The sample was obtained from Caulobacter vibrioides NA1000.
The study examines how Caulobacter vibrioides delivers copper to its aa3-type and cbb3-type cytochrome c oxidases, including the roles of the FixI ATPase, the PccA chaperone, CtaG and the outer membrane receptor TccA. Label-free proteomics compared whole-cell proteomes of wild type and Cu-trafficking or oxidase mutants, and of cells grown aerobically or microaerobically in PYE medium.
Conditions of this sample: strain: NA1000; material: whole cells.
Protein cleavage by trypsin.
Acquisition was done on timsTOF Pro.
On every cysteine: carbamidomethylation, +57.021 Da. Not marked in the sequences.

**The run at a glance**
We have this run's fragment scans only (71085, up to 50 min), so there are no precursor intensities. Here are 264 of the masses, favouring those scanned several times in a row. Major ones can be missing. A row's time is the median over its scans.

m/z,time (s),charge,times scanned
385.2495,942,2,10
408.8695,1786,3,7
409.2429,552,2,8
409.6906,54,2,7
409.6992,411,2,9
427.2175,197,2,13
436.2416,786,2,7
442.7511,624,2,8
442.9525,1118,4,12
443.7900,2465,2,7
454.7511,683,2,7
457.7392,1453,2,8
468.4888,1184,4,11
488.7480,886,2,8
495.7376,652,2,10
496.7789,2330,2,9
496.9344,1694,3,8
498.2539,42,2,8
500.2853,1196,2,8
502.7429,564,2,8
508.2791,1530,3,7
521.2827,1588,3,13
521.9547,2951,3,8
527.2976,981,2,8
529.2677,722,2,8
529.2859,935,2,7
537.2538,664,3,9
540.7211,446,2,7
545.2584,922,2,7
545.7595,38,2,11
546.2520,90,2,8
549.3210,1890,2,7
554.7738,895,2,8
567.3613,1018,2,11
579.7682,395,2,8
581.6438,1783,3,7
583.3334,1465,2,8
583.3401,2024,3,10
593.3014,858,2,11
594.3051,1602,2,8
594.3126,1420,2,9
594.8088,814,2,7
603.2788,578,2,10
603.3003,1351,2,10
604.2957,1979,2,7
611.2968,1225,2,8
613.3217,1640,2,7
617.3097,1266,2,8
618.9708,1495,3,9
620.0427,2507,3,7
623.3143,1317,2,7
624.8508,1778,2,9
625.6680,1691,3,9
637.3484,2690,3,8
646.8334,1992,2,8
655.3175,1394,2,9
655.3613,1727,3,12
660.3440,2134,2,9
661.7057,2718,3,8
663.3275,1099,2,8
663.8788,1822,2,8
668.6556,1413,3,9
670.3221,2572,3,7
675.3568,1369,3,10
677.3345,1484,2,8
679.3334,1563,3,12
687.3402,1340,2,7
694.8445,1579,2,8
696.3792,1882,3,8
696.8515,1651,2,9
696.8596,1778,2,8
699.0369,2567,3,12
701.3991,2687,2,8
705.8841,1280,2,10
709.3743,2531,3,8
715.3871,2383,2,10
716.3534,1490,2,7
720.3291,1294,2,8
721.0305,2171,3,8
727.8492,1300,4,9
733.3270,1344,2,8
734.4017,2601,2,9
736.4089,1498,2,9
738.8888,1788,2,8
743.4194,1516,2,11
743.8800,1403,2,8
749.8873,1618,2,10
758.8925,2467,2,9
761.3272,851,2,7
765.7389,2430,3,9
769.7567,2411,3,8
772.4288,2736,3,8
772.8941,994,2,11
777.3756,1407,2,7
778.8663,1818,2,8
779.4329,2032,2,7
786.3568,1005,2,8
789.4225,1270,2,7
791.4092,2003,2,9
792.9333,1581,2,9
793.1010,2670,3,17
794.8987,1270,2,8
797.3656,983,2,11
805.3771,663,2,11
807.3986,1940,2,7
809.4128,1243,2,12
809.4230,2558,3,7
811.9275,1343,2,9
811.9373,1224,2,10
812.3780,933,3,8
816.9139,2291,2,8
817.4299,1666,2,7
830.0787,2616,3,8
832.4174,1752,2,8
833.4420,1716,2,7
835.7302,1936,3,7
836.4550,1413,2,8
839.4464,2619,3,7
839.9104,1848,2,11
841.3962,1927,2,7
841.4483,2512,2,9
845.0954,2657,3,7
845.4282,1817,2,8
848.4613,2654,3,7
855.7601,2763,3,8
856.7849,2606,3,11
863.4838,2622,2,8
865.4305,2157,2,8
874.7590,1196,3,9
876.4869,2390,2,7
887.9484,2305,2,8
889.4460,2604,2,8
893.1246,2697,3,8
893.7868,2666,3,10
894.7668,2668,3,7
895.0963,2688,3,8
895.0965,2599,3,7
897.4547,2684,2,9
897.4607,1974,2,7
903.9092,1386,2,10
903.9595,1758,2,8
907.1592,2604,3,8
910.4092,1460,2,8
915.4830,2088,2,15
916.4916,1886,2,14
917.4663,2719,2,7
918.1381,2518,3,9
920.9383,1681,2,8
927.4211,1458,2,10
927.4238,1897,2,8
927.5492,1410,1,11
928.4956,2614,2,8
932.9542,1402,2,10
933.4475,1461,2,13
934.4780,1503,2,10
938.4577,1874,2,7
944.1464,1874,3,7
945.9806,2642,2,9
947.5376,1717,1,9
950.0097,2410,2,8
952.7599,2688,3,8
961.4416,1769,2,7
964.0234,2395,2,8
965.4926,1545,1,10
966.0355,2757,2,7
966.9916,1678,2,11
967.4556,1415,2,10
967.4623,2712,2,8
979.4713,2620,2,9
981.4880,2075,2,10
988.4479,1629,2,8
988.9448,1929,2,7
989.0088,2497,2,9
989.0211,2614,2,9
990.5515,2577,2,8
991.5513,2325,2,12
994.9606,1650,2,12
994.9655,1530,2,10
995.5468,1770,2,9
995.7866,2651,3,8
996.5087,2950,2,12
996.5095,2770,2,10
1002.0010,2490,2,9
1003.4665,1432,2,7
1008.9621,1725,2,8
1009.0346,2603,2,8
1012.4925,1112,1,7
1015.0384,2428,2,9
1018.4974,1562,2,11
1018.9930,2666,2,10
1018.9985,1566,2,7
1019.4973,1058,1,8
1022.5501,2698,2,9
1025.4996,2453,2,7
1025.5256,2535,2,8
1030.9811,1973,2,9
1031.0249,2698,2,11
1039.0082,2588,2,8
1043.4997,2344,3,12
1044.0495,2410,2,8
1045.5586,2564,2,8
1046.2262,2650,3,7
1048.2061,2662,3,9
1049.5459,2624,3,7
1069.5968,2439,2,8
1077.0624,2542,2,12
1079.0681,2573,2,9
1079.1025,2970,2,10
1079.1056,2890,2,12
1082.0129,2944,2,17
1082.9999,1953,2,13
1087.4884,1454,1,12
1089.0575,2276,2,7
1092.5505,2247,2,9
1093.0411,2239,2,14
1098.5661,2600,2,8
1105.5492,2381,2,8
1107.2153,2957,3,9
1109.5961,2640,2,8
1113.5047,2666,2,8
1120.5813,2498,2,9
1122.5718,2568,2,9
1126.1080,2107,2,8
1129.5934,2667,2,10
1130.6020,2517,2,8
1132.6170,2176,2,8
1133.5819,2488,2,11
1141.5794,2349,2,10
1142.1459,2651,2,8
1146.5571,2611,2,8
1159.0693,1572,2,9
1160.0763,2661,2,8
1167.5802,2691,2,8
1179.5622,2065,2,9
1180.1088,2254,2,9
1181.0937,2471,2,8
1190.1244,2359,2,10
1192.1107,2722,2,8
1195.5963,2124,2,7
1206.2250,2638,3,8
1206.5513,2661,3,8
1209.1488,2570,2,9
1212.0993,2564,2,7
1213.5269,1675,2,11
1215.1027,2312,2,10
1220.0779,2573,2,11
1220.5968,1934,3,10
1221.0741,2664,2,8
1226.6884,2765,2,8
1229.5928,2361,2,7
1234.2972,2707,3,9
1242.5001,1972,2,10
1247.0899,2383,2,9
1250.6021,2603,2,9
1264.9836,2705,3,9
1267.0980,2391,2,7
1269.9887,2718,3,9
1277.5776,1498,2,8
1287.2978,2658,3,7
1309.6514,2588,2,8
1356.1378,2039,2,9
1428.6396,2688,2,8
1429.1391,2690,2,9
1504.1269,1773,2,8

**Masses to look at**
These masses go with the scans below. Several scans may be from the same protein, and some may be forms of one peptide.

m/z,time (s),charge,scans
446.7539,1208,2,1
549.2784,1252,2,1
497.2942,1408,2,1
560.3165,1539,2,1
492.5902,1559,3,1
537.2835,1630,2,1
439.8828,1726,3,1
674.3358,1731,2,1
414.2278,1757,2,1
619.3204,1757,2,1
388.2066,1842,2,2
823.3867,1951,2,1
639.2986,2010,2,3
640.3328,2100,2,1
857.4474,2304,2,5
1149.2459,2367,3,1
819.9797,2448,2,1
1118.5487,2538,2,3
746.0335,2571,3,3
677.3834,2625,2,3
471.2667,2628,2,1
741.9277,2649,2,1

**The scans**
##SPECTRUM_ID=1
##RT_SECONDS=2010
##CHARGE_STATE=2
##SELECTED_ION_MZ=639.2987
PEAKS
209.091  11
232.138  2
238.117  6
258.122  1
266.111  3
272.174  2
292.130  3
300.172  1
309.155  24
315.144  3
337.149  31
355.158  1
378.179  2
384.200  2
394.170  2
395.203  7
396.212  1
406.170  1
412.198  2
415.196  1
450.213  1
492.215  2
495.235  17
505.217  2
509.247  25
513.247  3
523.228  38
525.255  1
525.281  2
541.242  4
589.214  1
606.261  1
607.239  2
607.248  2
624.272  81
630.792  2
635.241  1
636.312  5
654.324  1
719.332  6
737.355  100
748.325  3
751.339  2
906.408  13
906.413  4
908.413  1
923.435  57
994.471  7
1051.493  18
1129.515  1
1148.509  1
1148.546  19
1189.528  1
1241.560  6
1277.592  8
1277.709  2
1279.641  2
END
Top hit: EPGAWLDNYGR
Confidence in the match: secure
Other contenders: nothing close
Annotated peaks:
y2 232.138
y3 395.203
y4 509.247
y5 624.272
y6 737.355
y7 923.435
y8 994.471
y9 1051.493
y10 1148.546
b4 355.158
b5 541.242
b6 654.324
y3-NH3 378.179
y4-NH3 492.215
y5-H2O 606.261
y5-NH3 607.248
y7-NH3 906.413
b2-H2O 209.091
b3-H2O 266.111
b4-H2O 337.149
b5-H2O 523.228
b6-H2O 636.312
b7-H2O 751.339
a5 513.247
parent 1277.592
int(AW) 258.122
int(WL-CO) 272.174
int(WL) 300.172
int(GAW) 315.144
int(PGAW) 412.198
int(WLD) 415.196
int(PGAWL) 525.281

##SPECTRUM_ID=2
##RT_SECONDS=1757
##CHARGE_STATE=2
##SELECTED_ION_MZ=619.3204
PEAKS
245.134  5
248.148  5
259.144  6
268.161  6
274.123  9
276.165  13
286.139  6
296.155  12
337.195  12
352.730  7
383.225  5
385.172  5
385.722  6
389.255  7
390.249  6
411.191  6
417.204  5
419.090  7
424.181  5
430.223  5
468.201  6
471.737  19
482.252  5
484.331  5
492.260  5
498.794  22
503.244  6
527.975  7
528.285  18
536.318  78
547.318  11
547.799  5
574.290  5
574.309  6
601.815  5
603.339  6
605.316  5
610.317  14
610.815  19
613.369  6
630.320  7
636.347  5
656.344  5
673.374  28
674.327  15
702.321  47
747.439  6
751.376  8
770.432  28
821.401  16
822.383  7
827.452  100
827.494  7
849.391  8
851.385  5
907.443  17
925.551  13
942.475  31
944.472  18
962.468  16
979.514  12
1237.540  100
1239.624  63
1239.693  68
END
Top hit: [Glu->pyro-Glu]-EALDGPHFITR
Confidence in the match: favoured
Other contenders: nothing close
Annotated peaks:
y2 276.165
y3 389.255
y4 536.318
y5 673.374
y5++ 337.195
y6 770.432
y6++ 385.722
y7 827.452
y8 942.475
y8++ 471.737
y9++ 528.285
b3 296.155
b4 411.191
b5 468.201
b7 702.321
b8 849.391
b9 962.468
y2-NH3 259.144
y5-NH3 656.344
b9-H2O 944.472
a3 268.161
a7 674.327
parent-H2O++ 610.317
parent-NH3++ 610.815
int(LDG) 286.139

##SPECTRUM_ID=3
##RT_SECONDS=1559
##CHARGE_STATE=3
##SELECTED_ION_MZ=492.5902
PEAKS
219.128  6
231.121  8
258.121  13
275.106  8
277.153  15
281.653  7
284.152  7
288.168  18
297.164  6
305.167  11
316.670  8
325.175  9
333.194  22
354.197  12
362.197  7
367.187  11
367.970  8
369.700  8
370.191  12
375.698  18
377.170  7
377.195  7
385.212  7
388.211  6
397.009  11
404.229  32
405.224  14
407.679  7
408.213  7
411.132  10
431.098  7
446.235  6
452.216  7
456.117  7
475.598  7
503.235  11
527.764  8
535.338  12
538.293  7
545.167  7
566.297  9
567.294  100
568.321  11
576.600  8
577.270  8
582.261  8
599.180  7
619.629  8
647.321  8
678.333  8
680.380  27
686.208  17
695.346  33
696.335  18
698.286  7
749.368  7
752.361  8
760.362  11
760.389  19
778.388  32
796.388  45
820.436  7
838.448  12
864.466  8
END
Top hit: KHGVSEGTIYAWK
Confidence in the match: secure
Other contenders: nothing close
Annotated peaks:
y2 333.194
y3 404.229
y4 567.294
y4++ 284.152
y5 680.380
y7 838.448
y9++ 527.764
b7 695.346
b8 796.388
y7-H2O 820.436
b4-NH3 405.224
b7-NH3 678.333
b8-H2O 778.388
b9-H2O++ 446.235
int(IY) 277.153

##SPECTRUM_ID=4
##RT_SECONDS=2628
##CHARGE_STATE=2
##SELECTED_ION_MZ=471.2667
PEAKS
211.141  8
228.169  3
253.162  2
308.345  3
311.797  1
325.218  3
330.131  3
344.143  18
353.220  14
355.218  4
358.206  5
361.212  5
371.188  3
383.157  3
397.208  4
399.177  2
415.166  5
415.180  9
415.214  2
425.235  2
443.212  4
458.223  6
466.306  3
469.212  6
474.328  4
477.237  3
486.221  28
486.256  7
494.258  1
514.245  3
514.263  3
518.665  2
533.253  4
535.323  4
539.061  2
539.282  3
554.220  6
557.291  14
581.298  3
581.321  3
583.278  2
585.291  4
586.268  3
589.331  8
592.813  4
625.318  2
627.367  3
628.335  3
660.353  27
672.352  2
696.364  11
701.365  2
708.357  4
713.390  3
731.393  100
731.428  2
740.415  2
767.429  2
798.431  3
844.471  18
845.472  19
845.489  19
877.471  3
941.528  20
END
Top hit: PLAALDDVK
Confidence in the match: secure
Other contenders: nothing close
Annotated peaks:
y3 361.212
y6 660.353
y7 731.393
y8 844.471
b2 211.141
b4 353.220
b5 466.306
b6 581.321
b7 696.364
y2-H2O 228.169
y4-H2O 458.223
y7-H2O 713.390
parent 941.528
int(DDV) 330.131
int(LDD) 344.143
int(ALDD) 415.180
int(LDDV) 443.212
y8 iso1 845.472

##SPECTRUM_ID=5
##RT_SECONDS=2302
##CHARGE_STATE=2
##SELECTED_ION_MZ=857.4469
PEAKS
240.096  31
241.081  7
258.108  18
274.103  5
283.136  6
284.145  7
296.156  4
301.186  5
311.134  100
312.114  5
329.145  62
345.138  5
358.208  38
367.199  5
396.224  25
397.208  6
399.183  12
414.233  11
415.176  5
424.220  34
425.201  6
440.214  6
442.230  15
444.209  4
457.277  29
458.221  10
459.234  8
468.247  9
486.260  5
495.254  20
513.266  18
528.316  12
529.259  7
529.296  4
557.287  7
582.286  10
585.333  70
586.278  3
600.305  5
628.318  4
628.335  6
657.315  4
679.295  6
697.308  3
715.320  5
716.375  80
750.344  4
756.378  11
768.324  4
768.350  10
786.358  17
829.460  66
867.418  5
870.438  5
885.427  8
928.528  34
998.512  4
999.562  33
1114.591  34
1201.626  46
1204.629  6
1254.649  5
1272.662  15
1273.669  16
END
Top hit: EQALASDAVLMGAVGGPK
Confidence in the match: uncertain
Other contenders: EQAIASDAVLMGAVGGPK - uncertain
Mass alone cannot separate the I and L versions.
Annotated peaks (first sequence):
y3 301.186
y4 358.208
y5 457.277
y6 528.316
y7 585.333
y8 716.375
y9 829.460
y10 928.528
y11 999.562
y12 1114.591
y13 1201.626
y14 1272.662
b2 258.108
b3 329.145
b4 442.230
b5 513.266
b6 600.305
b7 715.320
b8 786.358
b9 885.427
b10 998.512
y14-H2O 1254.649
y14-NH3++ 628.318
b2-H2O 240.096
b2-NH3 241.081
b3-H2O 311.134
b4-H2O 424.220
b4-NH3 425.201
b5-H2O 495.254
b6-H2O 582.286
b7-H2O 697.308
b8-H2O 768.350
b9-H2O 867.418
a4 414.233
int(ASD) 274.103
int(ASDA) 345.138
y14 iso1 1273.669

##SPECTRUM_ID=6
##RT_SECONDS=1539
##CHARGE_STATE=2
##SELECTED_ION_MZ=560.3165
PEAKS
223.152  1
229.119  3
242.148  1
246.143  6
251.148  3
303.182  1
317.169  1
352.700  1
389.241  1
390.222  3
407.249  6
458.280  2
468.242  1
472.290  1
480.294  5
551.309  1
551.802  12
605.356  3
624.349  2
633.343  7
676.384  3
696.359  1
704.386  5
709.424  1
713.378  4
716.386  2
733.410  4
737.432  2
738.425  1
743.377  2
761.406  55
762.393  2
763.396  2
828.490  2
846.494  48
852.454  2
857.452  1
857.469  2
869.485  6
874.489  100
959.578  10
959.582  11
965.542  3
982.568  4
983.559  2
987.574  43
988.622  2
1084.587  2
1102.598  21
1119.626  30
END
Top hit: HLRPEAGLLN
Confidence in the match: secure
Other contenders: nothing close
Annotated peaks:
y2 246.143
y7 713.378
y8 869.485
y9 982.568
b2 251.148
b3 407.249
b5 633.343
b6 704.386
b6++ 352.700
b7 761.406
b8 874.489
b9 987.574
y2-NH3 229.119
y7-NH3 696.359
y8-NH3 852.454
y9-NH3 965.542
b3-H2O 389.241
b3-NH3 390.222
b8-NH3 857.469
a2 223.152
a5 605.356
a6 676.384
a7 733.410
a8 846.494
a9 959.578
parent-H2O++ 551.309
parent-NH3++ 551.802
parent 1119.626
int(AGL) 242.148
int(PEAGL) 468.242

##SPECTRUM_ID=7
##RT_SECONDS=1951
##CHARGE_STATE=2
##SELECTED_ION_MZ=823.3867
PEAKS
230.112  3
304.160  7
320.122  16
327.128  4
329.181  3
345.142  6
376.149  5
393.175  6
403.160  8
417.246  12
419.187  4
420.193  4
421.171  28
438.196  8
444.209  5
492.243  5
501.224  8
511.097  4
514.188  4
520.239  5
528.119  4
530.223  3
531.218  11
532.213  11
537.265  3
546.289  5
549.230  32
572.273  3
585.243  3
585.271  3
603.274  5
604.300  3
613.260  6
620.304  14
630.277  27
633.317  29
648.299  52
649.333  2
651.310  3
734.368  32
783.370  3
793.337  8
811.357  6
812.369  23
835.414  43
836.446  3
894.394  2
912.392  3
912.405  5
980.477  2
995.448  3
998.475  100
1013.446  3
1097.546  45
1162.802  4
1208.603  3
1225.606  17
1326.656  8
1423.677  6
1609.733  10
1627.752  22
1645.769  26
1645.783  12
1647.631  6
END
Top hit: GFDTQVYTTSEIER
Confidence in the match: secure
Other contenders: nothing close
Annotated peaks:
y2 304.160
y3 417.246
y4 546.289
y5 633.317
y6 734.368
y7 835.414
y8 998.475
y9 1097.546
y10 1225.606
y11 1326.656
b3 320.122
b4 421.171
b5 549.230
b6 648.299
b7 811.357
b8 912.405
b9 1013.446
y8-H2O 980.477
y10-H2O++ 604.300
y12-H2O 1423.677
b4-H2O 403.160
b5-H2O 531.218
b6-H2O 630.277
b7-H2O 793.337
b8-H2O 894.394
b9-H2O 995.448
a4 393.175
a6 620.304
a7 783.370
parent 1645.769
int(TQ) 230.112
int(DTQ-H2O) 327.128
int(TQV) 329.181
int(DTQ) 345.142
int(DTQV) 444.209
int(TQVY) 492.243

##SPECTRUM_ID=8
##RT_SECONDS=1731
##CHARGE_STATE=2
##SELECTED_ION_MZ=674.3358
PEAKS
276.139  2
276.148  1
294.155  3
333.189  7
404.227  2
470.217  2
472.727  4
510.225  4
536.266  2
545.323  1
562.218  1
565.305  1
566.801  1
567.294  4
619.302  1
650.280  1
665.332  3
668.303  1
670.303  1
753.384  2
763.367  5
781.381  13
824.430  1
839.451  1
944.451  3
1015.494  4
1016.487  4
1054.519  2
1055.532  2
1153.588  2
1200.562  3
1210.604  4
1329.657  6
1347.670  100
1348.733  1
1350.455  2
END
Compared with scan 3, the neutral mass is about 128.09 Da lighter. Recurring here: that scan's y2, y3 and y4. Shifted by that mass: scan 3's b8 to 668.303 (b7 here).
Top hit: HGVSEGTIYAWK
Confidence in the match: secure
Other contenders: nothing close
Annotated peaks:
y2 333.189
y3 404.227
y4 567.294
y9 1054.519
y10 1153.588
y11 1210.604
b3 294.155
b5 510.225
b7 668.303
b8 781.381
b9 944.451
b9++ 472.727
b10 1015.494
b3-H2O 276.148
b7-H2O 650.280
b8-H2O 763.367
a8 753.384
parent-H2O++ 665.332
parent 1347.670
y9 iso1 1055.532

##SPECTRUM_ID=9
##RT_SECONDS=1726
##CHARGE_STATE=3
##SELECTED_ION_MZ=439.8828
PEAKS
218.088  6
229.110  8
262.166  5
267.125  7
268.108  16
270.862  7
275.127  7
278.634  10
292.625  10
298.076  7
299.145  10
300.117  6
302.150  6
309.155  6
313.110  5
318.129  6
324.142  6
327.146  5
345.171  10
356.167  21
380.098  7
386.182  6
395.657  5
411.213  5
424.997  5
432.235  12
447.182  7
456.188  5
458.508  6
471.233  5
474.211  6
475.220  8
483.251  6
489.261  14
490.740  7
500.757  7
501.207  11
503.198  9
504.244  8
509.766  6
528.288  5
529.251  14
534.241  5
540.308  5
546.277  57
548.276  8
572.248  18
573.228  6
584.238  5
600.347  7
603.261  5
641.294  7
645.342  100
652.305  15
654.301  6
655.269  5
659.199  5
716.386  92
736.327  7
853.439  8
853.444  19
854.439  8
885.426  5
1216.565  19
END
Top hit: TDTFHAVGGAWR
Confidence in the match: secure
Other contenders: nothing close
Annotated peaks:
y3 432.235
y4 489.261
y5 546.277
y6 645.342
y7 716.386
y8 853.444
y9++ 500.757
y11 1216.565
b3 318.129
y5-NH3 529.251
b3-H2O 300.117
b4-H2O 447.182
b5-H2O 584.238
b5-H2O++ 292.625
int(TFH) 386.182
int(DTFH) 501.207
y8 iso1 854.439

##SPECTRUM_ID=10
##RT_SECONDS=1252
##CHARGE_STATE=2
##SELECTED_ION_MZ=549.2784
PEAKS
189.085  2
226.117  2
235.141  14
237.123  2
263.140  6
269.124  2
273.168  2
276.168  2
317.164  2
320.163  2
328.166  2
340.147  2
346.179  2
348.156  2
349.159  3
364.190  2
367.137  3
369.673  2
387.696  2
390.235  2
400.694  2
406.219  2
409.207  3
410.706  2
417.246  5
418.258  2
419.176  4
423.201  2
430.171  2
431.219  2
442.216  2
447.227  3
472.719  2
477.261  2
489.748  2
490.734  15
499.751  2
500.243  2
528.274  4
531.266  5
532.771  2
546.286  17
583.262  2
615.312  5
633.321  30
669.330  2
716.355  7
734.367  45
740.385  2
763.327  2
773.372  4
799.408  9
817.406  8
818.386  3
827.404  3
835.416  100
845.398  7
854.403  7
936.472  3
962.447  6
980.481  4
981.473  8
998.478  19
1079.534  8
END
Compared with scan 7, the neutral mass is about 548.22 Da lighter. Recurring here: scan 7's y3, y4, y5, y6, y7 and y8. Shifted by that mass: that scan's b7 to 263.140 (b2 here), b8 to 364.190 (b3 here).
Top hit: VYTTSEIER
Confidence in the match: secure
Other contenders: nothing close
Annotated peaks:
y3 417.246
y4 546.286
y5 633.321
y5++ 317.164
y6 734.367
y7 835.416
y8 998.478
b2 263.140
b3 364.190
y4-H2O 528.274
y5-H2O 615.312
y6-H2O 716.355
y7-H2O 817.406
y7-NH3 818.386
y7-H2O++ 409.207
y8-H2O++ 490.734
b3-H2O 346.179
b4-H2O 447.227
a2 235.141
int(TS) 189.085
int(TTSE) 419.176

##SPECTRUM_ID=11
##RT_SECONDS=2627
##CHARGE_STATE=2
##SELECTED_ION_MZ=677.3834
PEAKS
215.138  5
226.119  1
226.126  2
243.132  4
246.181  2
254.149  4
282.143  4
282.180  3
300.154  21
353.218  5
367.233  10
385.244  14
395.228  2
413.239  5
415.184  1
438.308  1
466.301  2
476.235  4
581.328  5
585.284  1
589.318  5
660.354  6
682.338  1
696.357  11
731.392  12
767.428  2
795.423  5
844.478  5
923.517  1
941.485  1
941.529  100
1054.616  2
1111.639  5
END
Relative to scan 4, this peptide measures about 412.23 Da heavier. The peaks in common include that scan's y6, y7 and y8.
Top hit: ELGIPLAALDDVK
Confidence in the match: secure
Other contenders: nothing close
Annotated peaks:
y2 246.181
y4 476.235
y5 589.318
y6 660.354
y7 731.392
y8 844.478
y9 941.529
y10 1054.616
y11 1111.639
b2 243.132
b3 300.154
b4 413.239
y9-H2O 923.517
b3-H2O 282.143
b4-H2O 395.228
a2 215.138
a4 385.244
int(PLA) 282.180
int(PLAA) 353.218
int(ALDD) 415.184
int(PLAAL) 466.301
int(PLAALD) 581.328

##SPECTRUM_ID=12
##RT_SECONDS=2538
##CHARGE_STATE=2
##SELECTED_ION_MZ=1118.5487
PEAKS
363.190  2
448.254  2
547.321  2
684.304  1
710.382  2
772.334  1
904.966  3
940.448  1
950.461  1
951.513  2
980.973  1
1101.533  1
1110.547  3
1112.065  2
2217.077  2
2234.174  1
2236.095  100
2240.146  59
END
Top hit: NYKDYSTWNLGLAYALTDK
Confidence in the match: uncertain
Other contenders: nothing close
Annotated peaks:
y3 363.190
y6 710.382
y9 951.513
b5 684.304
parent 2236.095

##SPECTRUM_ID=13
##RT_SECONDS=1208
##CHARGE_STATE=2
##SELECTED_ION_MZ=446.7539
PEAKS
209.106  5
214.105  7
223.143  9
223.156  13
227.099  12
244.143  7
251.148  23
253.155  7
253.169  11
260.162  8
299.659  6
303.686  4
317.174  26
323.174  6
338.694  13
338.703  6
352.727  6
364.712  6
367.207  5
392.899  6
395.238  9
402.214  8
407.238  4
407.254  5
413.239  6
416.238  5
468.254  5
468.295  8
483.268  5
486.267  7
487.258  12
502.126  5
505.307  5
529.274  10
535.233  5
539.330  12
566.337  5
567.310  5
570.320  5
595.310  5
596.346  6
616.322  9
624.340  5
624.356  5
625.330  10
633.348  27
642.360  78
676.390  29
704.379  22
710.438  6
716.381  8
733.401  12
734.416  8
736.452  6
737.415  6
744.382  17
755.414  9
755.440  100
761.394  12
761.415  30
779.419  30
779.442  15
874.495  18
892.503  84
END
Relative to scan 6, this peptide measures about 227.13 Da lighter. The peaks in common include scan 6's b2, b3, b5, b6 and b7. Moved by the same mass: scan 6's y8 to 642.360 (y6 here), y9 to 755.440 (y7 here).
Top hit: HLRPEAGL
Confidence in the match: secure
Other contenders: nothing close
Annotated peaks:
y3 260.162
y6 642.360
y7 755.440
b2 251.148
b3 407.254
b5 633.348
b5++ 317.174
b6 704.379
b7 761.415
y5-H2O 468.254
y6-H2O 624.340
y6-NH3 625.330
b4-NH3++ 244.143
b5-NH3 616.322
b7-NH3 744.382
a2 223.156
a6 676.390
parent 892.503

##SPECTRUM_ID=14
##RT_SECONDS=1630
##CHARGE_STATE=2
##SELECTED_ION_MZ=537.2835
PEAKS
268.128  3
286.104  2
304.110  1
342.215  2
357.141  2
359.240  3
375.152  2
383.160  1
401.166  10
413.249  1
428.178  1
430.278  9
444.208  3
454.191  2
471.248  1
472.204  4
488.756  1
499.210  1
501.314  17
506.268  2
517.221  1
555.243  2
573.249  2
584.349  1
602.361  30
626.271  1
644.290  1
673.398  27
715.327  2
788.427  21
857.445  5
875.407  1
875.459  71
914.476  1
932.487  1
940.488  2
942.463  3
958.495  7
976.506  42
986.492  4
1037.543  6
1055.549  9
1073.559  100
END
Top hit: PTSDATAALAR
Confidence in the match: secure
Other contenders: nothing close
Annotated peaks:
y3 359.240
y4 430.278
y5 501.314
y6 602.361
y7 673.398
y8 788.427
y9 875.459
y10 976.506
y10++ 488.756
b4 401.166
b5 472.204
b6 573.249
b7 644.290
b8 715.327
y3-NH3 342.215
y4-NH3 413.249
y6-H2O 584.349
y9-H2O 857.445
y10-H2O 958.495
b3-H2O 268.128
b4-H2O 383.160
b5-H2O 454.191
b6-H2O 555.243
a5 444.208
parent 1073.559
int(TSDA) 375.152

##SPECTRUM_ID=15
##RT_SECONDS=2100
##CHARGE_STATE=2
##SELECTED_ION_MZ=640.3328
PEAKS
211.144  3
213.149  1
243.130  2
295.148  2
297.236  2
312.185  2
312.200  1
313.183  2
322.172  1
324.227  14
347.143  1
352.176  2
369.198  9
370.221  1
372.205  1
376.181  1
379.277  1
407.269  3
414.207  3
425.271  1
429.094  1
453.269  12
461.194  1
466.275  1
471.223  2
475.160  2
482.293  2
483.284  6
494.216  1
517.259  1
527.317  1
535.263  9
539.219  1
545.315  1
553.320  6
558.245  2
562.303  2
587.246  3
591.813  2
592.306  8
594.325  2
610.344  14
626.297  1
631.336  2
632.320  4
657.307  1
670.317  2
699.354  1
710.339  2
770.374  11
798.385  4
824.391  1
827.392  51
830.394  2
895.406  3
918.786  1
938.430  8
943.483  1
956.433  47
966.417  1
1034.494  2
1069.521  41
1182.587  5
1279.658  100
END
Top hit: PLIEGCGALGHR
Confidence in the match: secure
Other contenders: nothing close
Annotated peaks:
y3 369.198
y4 482.293
y5 553.320
y6 610.344
y7 770.374
y8 827.392
y8++ 414.207
y9 956.433
y10 1069.521
y10++ 535.263
y11 1182.587
y11++ 591.813
b2 211.144
b3 324.227
b4 453.269
b6 670.317
b8 798.385
y2-NH3 295.148
y3-NH3 352.176
y9-H2O 938.430
parent-H2O++ 631.336
parent 1279.658

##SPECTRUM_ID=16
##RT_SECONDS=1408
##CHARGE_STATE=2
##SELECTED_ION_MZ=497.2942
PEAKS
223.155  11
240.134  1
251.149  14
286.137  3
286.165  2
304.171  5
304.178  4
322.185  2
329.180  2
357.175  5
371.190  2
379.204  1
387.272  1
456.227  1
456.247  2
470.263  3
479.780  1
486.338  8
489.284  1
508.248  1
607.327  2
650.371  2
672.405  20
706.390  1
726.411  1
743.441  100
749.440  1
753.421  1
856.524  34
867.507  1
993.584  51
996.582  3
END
Top hit: HLAGEVVIR
Confidence in the match: secure
Other contenders: nothing close
Annotated peaks:
y3 387.272
y4 486.338
y6 672.405
y7 743.441
y8 856.524
b2 251.149
b3 322.185
b4 379.204
b5 508.248
b6 607.327
b7 706.390
y7-NH3 726.411
b3-H2O 304.178
a2 223.155
parent 993.584
int(GEV) 286.137
int(AGEV) 357.175
int(LAGE) 371.190

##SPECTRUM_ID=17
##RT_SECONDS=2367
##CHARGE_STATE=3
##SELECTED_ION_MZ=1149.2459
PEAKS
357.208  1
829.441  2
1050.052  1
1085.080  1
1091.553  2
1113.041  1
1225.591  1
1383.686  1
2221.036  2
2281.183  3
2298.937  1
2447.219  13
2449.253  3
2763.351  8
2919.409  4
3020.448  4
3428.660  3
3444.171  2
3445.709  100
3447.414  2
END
Top hit: VAAALTPDLKVDEALYGGASYDTHGTPLTDEVR
Confidence in the match: uncertain
Other contenders: nothing close
Annotated peaks:
y7 829.441
y27 2919.409
y28 3020.448
parent 3445.709

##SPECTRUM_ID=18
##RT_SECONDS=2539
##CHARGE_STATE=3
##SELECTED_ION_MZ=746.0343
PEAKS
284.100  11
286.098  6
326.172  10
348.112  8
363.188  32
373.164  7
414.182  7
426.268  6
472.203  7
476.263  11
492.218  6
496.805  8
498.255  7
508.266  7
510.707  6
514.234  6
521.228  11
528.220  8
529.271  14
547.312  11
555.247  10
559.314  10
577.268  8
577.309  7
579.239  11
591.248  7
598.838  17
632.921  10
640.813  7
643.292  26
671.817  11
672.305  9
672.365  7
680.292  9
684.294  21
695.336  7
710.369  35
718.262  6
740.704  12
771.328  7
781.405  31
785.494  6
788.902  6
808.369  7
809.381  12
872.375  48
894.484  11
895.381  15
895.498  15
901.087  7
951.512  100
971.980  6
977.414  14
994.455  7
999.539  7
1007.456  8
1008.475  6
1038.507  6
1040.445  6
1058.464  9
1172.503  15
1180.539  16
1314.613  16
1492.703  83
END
Top hit: NYKDYSTWNLGLAYALTDK
Confidence in the match: secure
Other contenders: nothing close
Annotated peaks:
y3 363.188
y4 476.263
y5 547.312
y6 710.369
y7 781.405
y8 894.484
y9 951.512
b4 521.228
b5 684.294
b6 771.328
b7 872.375
b8 1058.464
b9 1172.503
b10++ 643.292
b11++ 671.817
b8-H2O 1040.445

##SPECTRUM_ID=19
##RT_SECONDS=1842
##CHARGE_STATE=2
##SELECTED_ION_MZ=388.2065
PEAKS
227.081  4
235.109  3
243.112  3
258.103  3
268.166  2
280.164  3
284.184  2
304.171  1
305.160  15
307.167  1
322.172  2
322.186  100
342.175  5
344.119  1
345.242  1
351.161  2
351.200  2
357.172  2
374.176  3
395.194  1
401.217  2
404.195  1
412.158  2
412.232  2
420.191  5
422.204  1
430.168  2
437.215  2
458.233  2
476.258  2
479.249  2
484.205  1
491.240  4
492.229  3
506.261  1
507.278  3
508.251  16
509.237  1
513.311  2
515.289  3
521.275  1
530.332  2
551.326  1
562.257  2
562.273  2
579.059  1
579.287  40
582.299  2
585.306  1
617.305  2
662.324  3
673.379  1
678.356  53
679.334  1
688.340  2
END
Top hit: PVAADFR
Confidence in the match: secure
Other contenders: nothing close
Annotated peaks:
y2 322.186
y3 437.215
y4 508.251
y5 579.287
y6 678.356
b3 268.166
y2-NH3 305.160
y3-NH3 420.191
y5-NH3 562.257

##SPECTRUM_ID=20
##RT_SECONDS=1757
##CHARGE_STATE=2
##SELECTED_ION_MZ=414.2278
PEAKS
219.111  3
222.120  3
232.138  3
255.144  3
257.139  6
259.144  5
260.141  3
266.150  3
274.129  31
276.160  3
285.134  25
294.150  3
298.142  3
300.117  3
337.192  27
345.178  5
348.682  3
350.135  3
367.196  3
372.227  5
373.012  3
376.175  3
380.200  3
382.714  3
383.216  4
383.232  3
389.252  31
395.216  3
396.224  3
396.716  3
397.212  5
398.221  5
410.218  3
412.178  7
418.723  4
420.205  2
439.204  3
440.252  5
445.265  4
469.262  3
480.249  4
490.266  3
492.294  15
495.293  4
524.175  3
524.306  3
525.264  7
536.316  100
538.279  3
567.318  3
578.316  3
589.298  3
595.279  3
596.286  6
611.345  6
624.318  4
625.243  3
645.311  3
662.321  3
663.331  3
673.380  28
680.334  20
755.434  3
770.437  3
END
Top hit: GPHFITR
Confidence in the match: probable
Other contenders: nothing close
Annotated peaks:
y3 389.252
y4 536.316
y5 673.380
y5++ 337.192
y6 770.437
b4 439.204
y2-NH3 259.144
y3-NH3 372.227
b3-H2O 274.129
int(HF-CO) 257.139
int(HF) 285.134
int(HFI) 398.221

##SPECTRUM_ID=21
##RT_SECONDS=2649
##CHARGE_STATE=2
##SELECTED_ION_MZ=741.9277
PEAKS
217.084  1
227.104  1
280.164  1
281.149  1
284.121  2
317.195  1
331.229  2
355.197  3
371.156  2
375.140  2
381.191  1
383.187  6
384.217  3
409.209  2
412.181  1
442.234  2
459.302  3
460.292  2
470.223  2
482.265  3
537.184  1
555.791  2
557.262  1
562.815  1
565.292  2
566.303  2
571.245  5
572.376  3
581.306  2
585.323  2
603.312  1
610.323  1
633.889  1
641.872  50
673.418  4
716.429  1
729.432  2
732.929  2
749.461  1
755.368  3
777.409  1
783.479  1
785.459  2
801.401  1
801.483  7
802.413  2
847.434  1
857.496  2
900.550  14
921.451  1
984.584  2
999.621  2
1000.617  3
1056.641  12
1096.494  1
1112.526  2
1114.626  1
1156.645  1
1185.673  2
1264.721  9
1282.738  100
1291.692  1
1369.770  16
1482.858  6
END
Top hit: LSPEGVVQTLQALK
Confidence in the match: secure
Other contenders: nothing close
Annotated peaks:
y5 572.376
y6 673.418
y7 801.483
y8 900.550
y9 999.621
y10 1056.641
y11 1185.673
y12 1282.738
y12++ 641.872
y13 1369.770
y7-H2O 783.479
y12-H2O 1264.721
b3-H2O 280.164
b4-H2O 409.209
parent-H2O++ 732.929
parent 1482.858
int(PE) 227.104
int(SPEG) 371.156
int(PEGVVQ) 610.323
y9 iso1 1000.617

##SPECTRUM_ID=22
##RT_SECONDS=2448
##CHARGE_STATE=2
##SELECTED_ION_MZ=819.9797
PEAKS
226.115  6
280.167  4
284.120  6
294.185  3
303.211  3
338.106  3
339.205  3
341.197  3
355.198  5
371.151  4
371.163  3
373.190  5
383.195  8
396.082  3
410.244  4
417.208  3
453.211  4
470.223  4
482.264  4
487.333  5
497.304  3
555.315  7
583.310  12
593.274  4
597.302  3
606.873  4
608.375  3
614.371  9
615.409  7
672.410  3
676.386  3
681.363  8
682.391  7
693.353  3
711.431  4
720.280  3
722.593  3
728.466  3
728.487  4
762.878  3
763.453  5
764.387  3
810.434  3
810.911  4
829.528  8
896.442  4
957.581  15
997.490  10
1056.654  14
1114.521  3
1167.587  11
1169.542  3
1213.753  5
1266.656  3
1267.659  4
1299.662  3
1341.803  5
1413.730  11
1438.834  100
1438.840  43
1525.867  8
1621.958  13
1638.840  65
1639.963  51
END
Against scan 21, the neutral mass is about 156.10 Da heavier. Moved by the same mass: that scan's y5 to 728.487 (y6 here), y6 to 829.528 (y7 here), y7 to 957.581 (y8 here), y8 to 1056.654 (y9 here), y11 to 1341.803 (y12 here).
Top hit: LSPEGVVQTLQALKR
Confidence in the match: secure
Other contenders: nothing close
Annotated peaks:
y2 303.211
y4 487.333
y6 728.487
y7 829.528
y8 957.581
y9 1056.654
y11++ 606.873
y12 1341.803
y13 1438.840
y14 1525.867
y14++ 763.453
b6 583.310
b7 682.391
b8 810.434
b3-H2O 280.167
a6 555.315
int(PEGV) 383.195
int(PEGVV) 482.264

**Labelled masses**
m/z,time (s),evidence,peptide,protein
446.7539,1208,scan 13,HLRPEAGL,leuB
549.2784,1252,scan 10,VYTTSEIER,leuB
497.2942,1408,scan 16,HLAGEVVIR,Acetylglutamate kinase (A0A0H3CCM0)
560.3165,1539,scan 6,HLRPEAGLLN,leuB
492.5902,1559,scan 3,KHGVSEGTIYAWK,Transposase (A0A0H3CAT5)
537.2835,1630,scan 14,PTSDATAALAR,rpiA
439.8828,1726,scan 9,TDTFHAVGGAWR,ppx1
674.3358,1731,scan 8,HGVSEGTIYAWK,Transposase (A0A0H3CAT5)
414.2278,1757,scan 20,GPHFITR,ppx1
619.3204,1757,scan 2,[Glu->pyro-Glu]-EALDGPHFITR (uncertain),"ppx1, if the peptide is right"
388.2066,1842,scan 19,PVAADFR,ppx1
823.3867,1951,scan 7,GFDTQVYTTSEIER,leuB
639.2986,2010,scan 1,EPGAWLDNYGR,cydB
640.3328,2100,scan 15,PLIEGCGALGHR,ppx1
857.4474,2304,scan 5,EQALASDAVLMGAVGGPK (I or L uncertain),leuB
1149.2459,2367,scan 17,VAAALTPDLKVDEALYGGASYDTHGTPLTDEVR (uncertain),"leuB, if the peptide is right"
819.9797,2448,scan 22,LSPEGVVQTLQALKR,ppx1
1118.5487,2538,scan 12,NYKDYSTWNLGLAYALTDK (uncertain),"Porin (A0A0H3CBE4), if the peptide is right"
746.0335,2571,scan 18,NYKDYSTWNLGLAYALTDK,Porin (A0A0H3CBE4)
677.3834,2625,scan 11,ELGIPLAALDDVK,rpiA
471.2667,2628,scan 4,PLAALDDVK,rpiA
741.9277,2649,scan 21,LSPEGVVQTLQALK,ppx1

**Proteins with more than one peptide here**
- Scans 3 and 8: 2 peptides of Transposase (CCNA_00548, A0A0H3CAT5). These scans cover residues 30-42 of its 88 residues.
- Scans 4, 11 and 14: 3 peptides of Ribose-5-phosphate isomerase A (rpiA, B8GYT0). These scans cover residues 51-74 of its 227 residues.
- Scans 5, 6, 7, 10 and 13: 5 peptides of 3-isopropylmalate dehydrogenase (leuB, Q9ABN3). These scans cover residues 56-73, 80-89 and 153-166 of its 350 residues. Scan 17 may belong here too.
- Scans 9, 15, 19, 20, 21 and 22: 6 peptides of Exopolyphosphatase (ppx1, A0A0H3C928). These scans cover residues 53-67, 94-100, 192-210 and 310-321 of its 499 residues. Scan 2 may belong here too.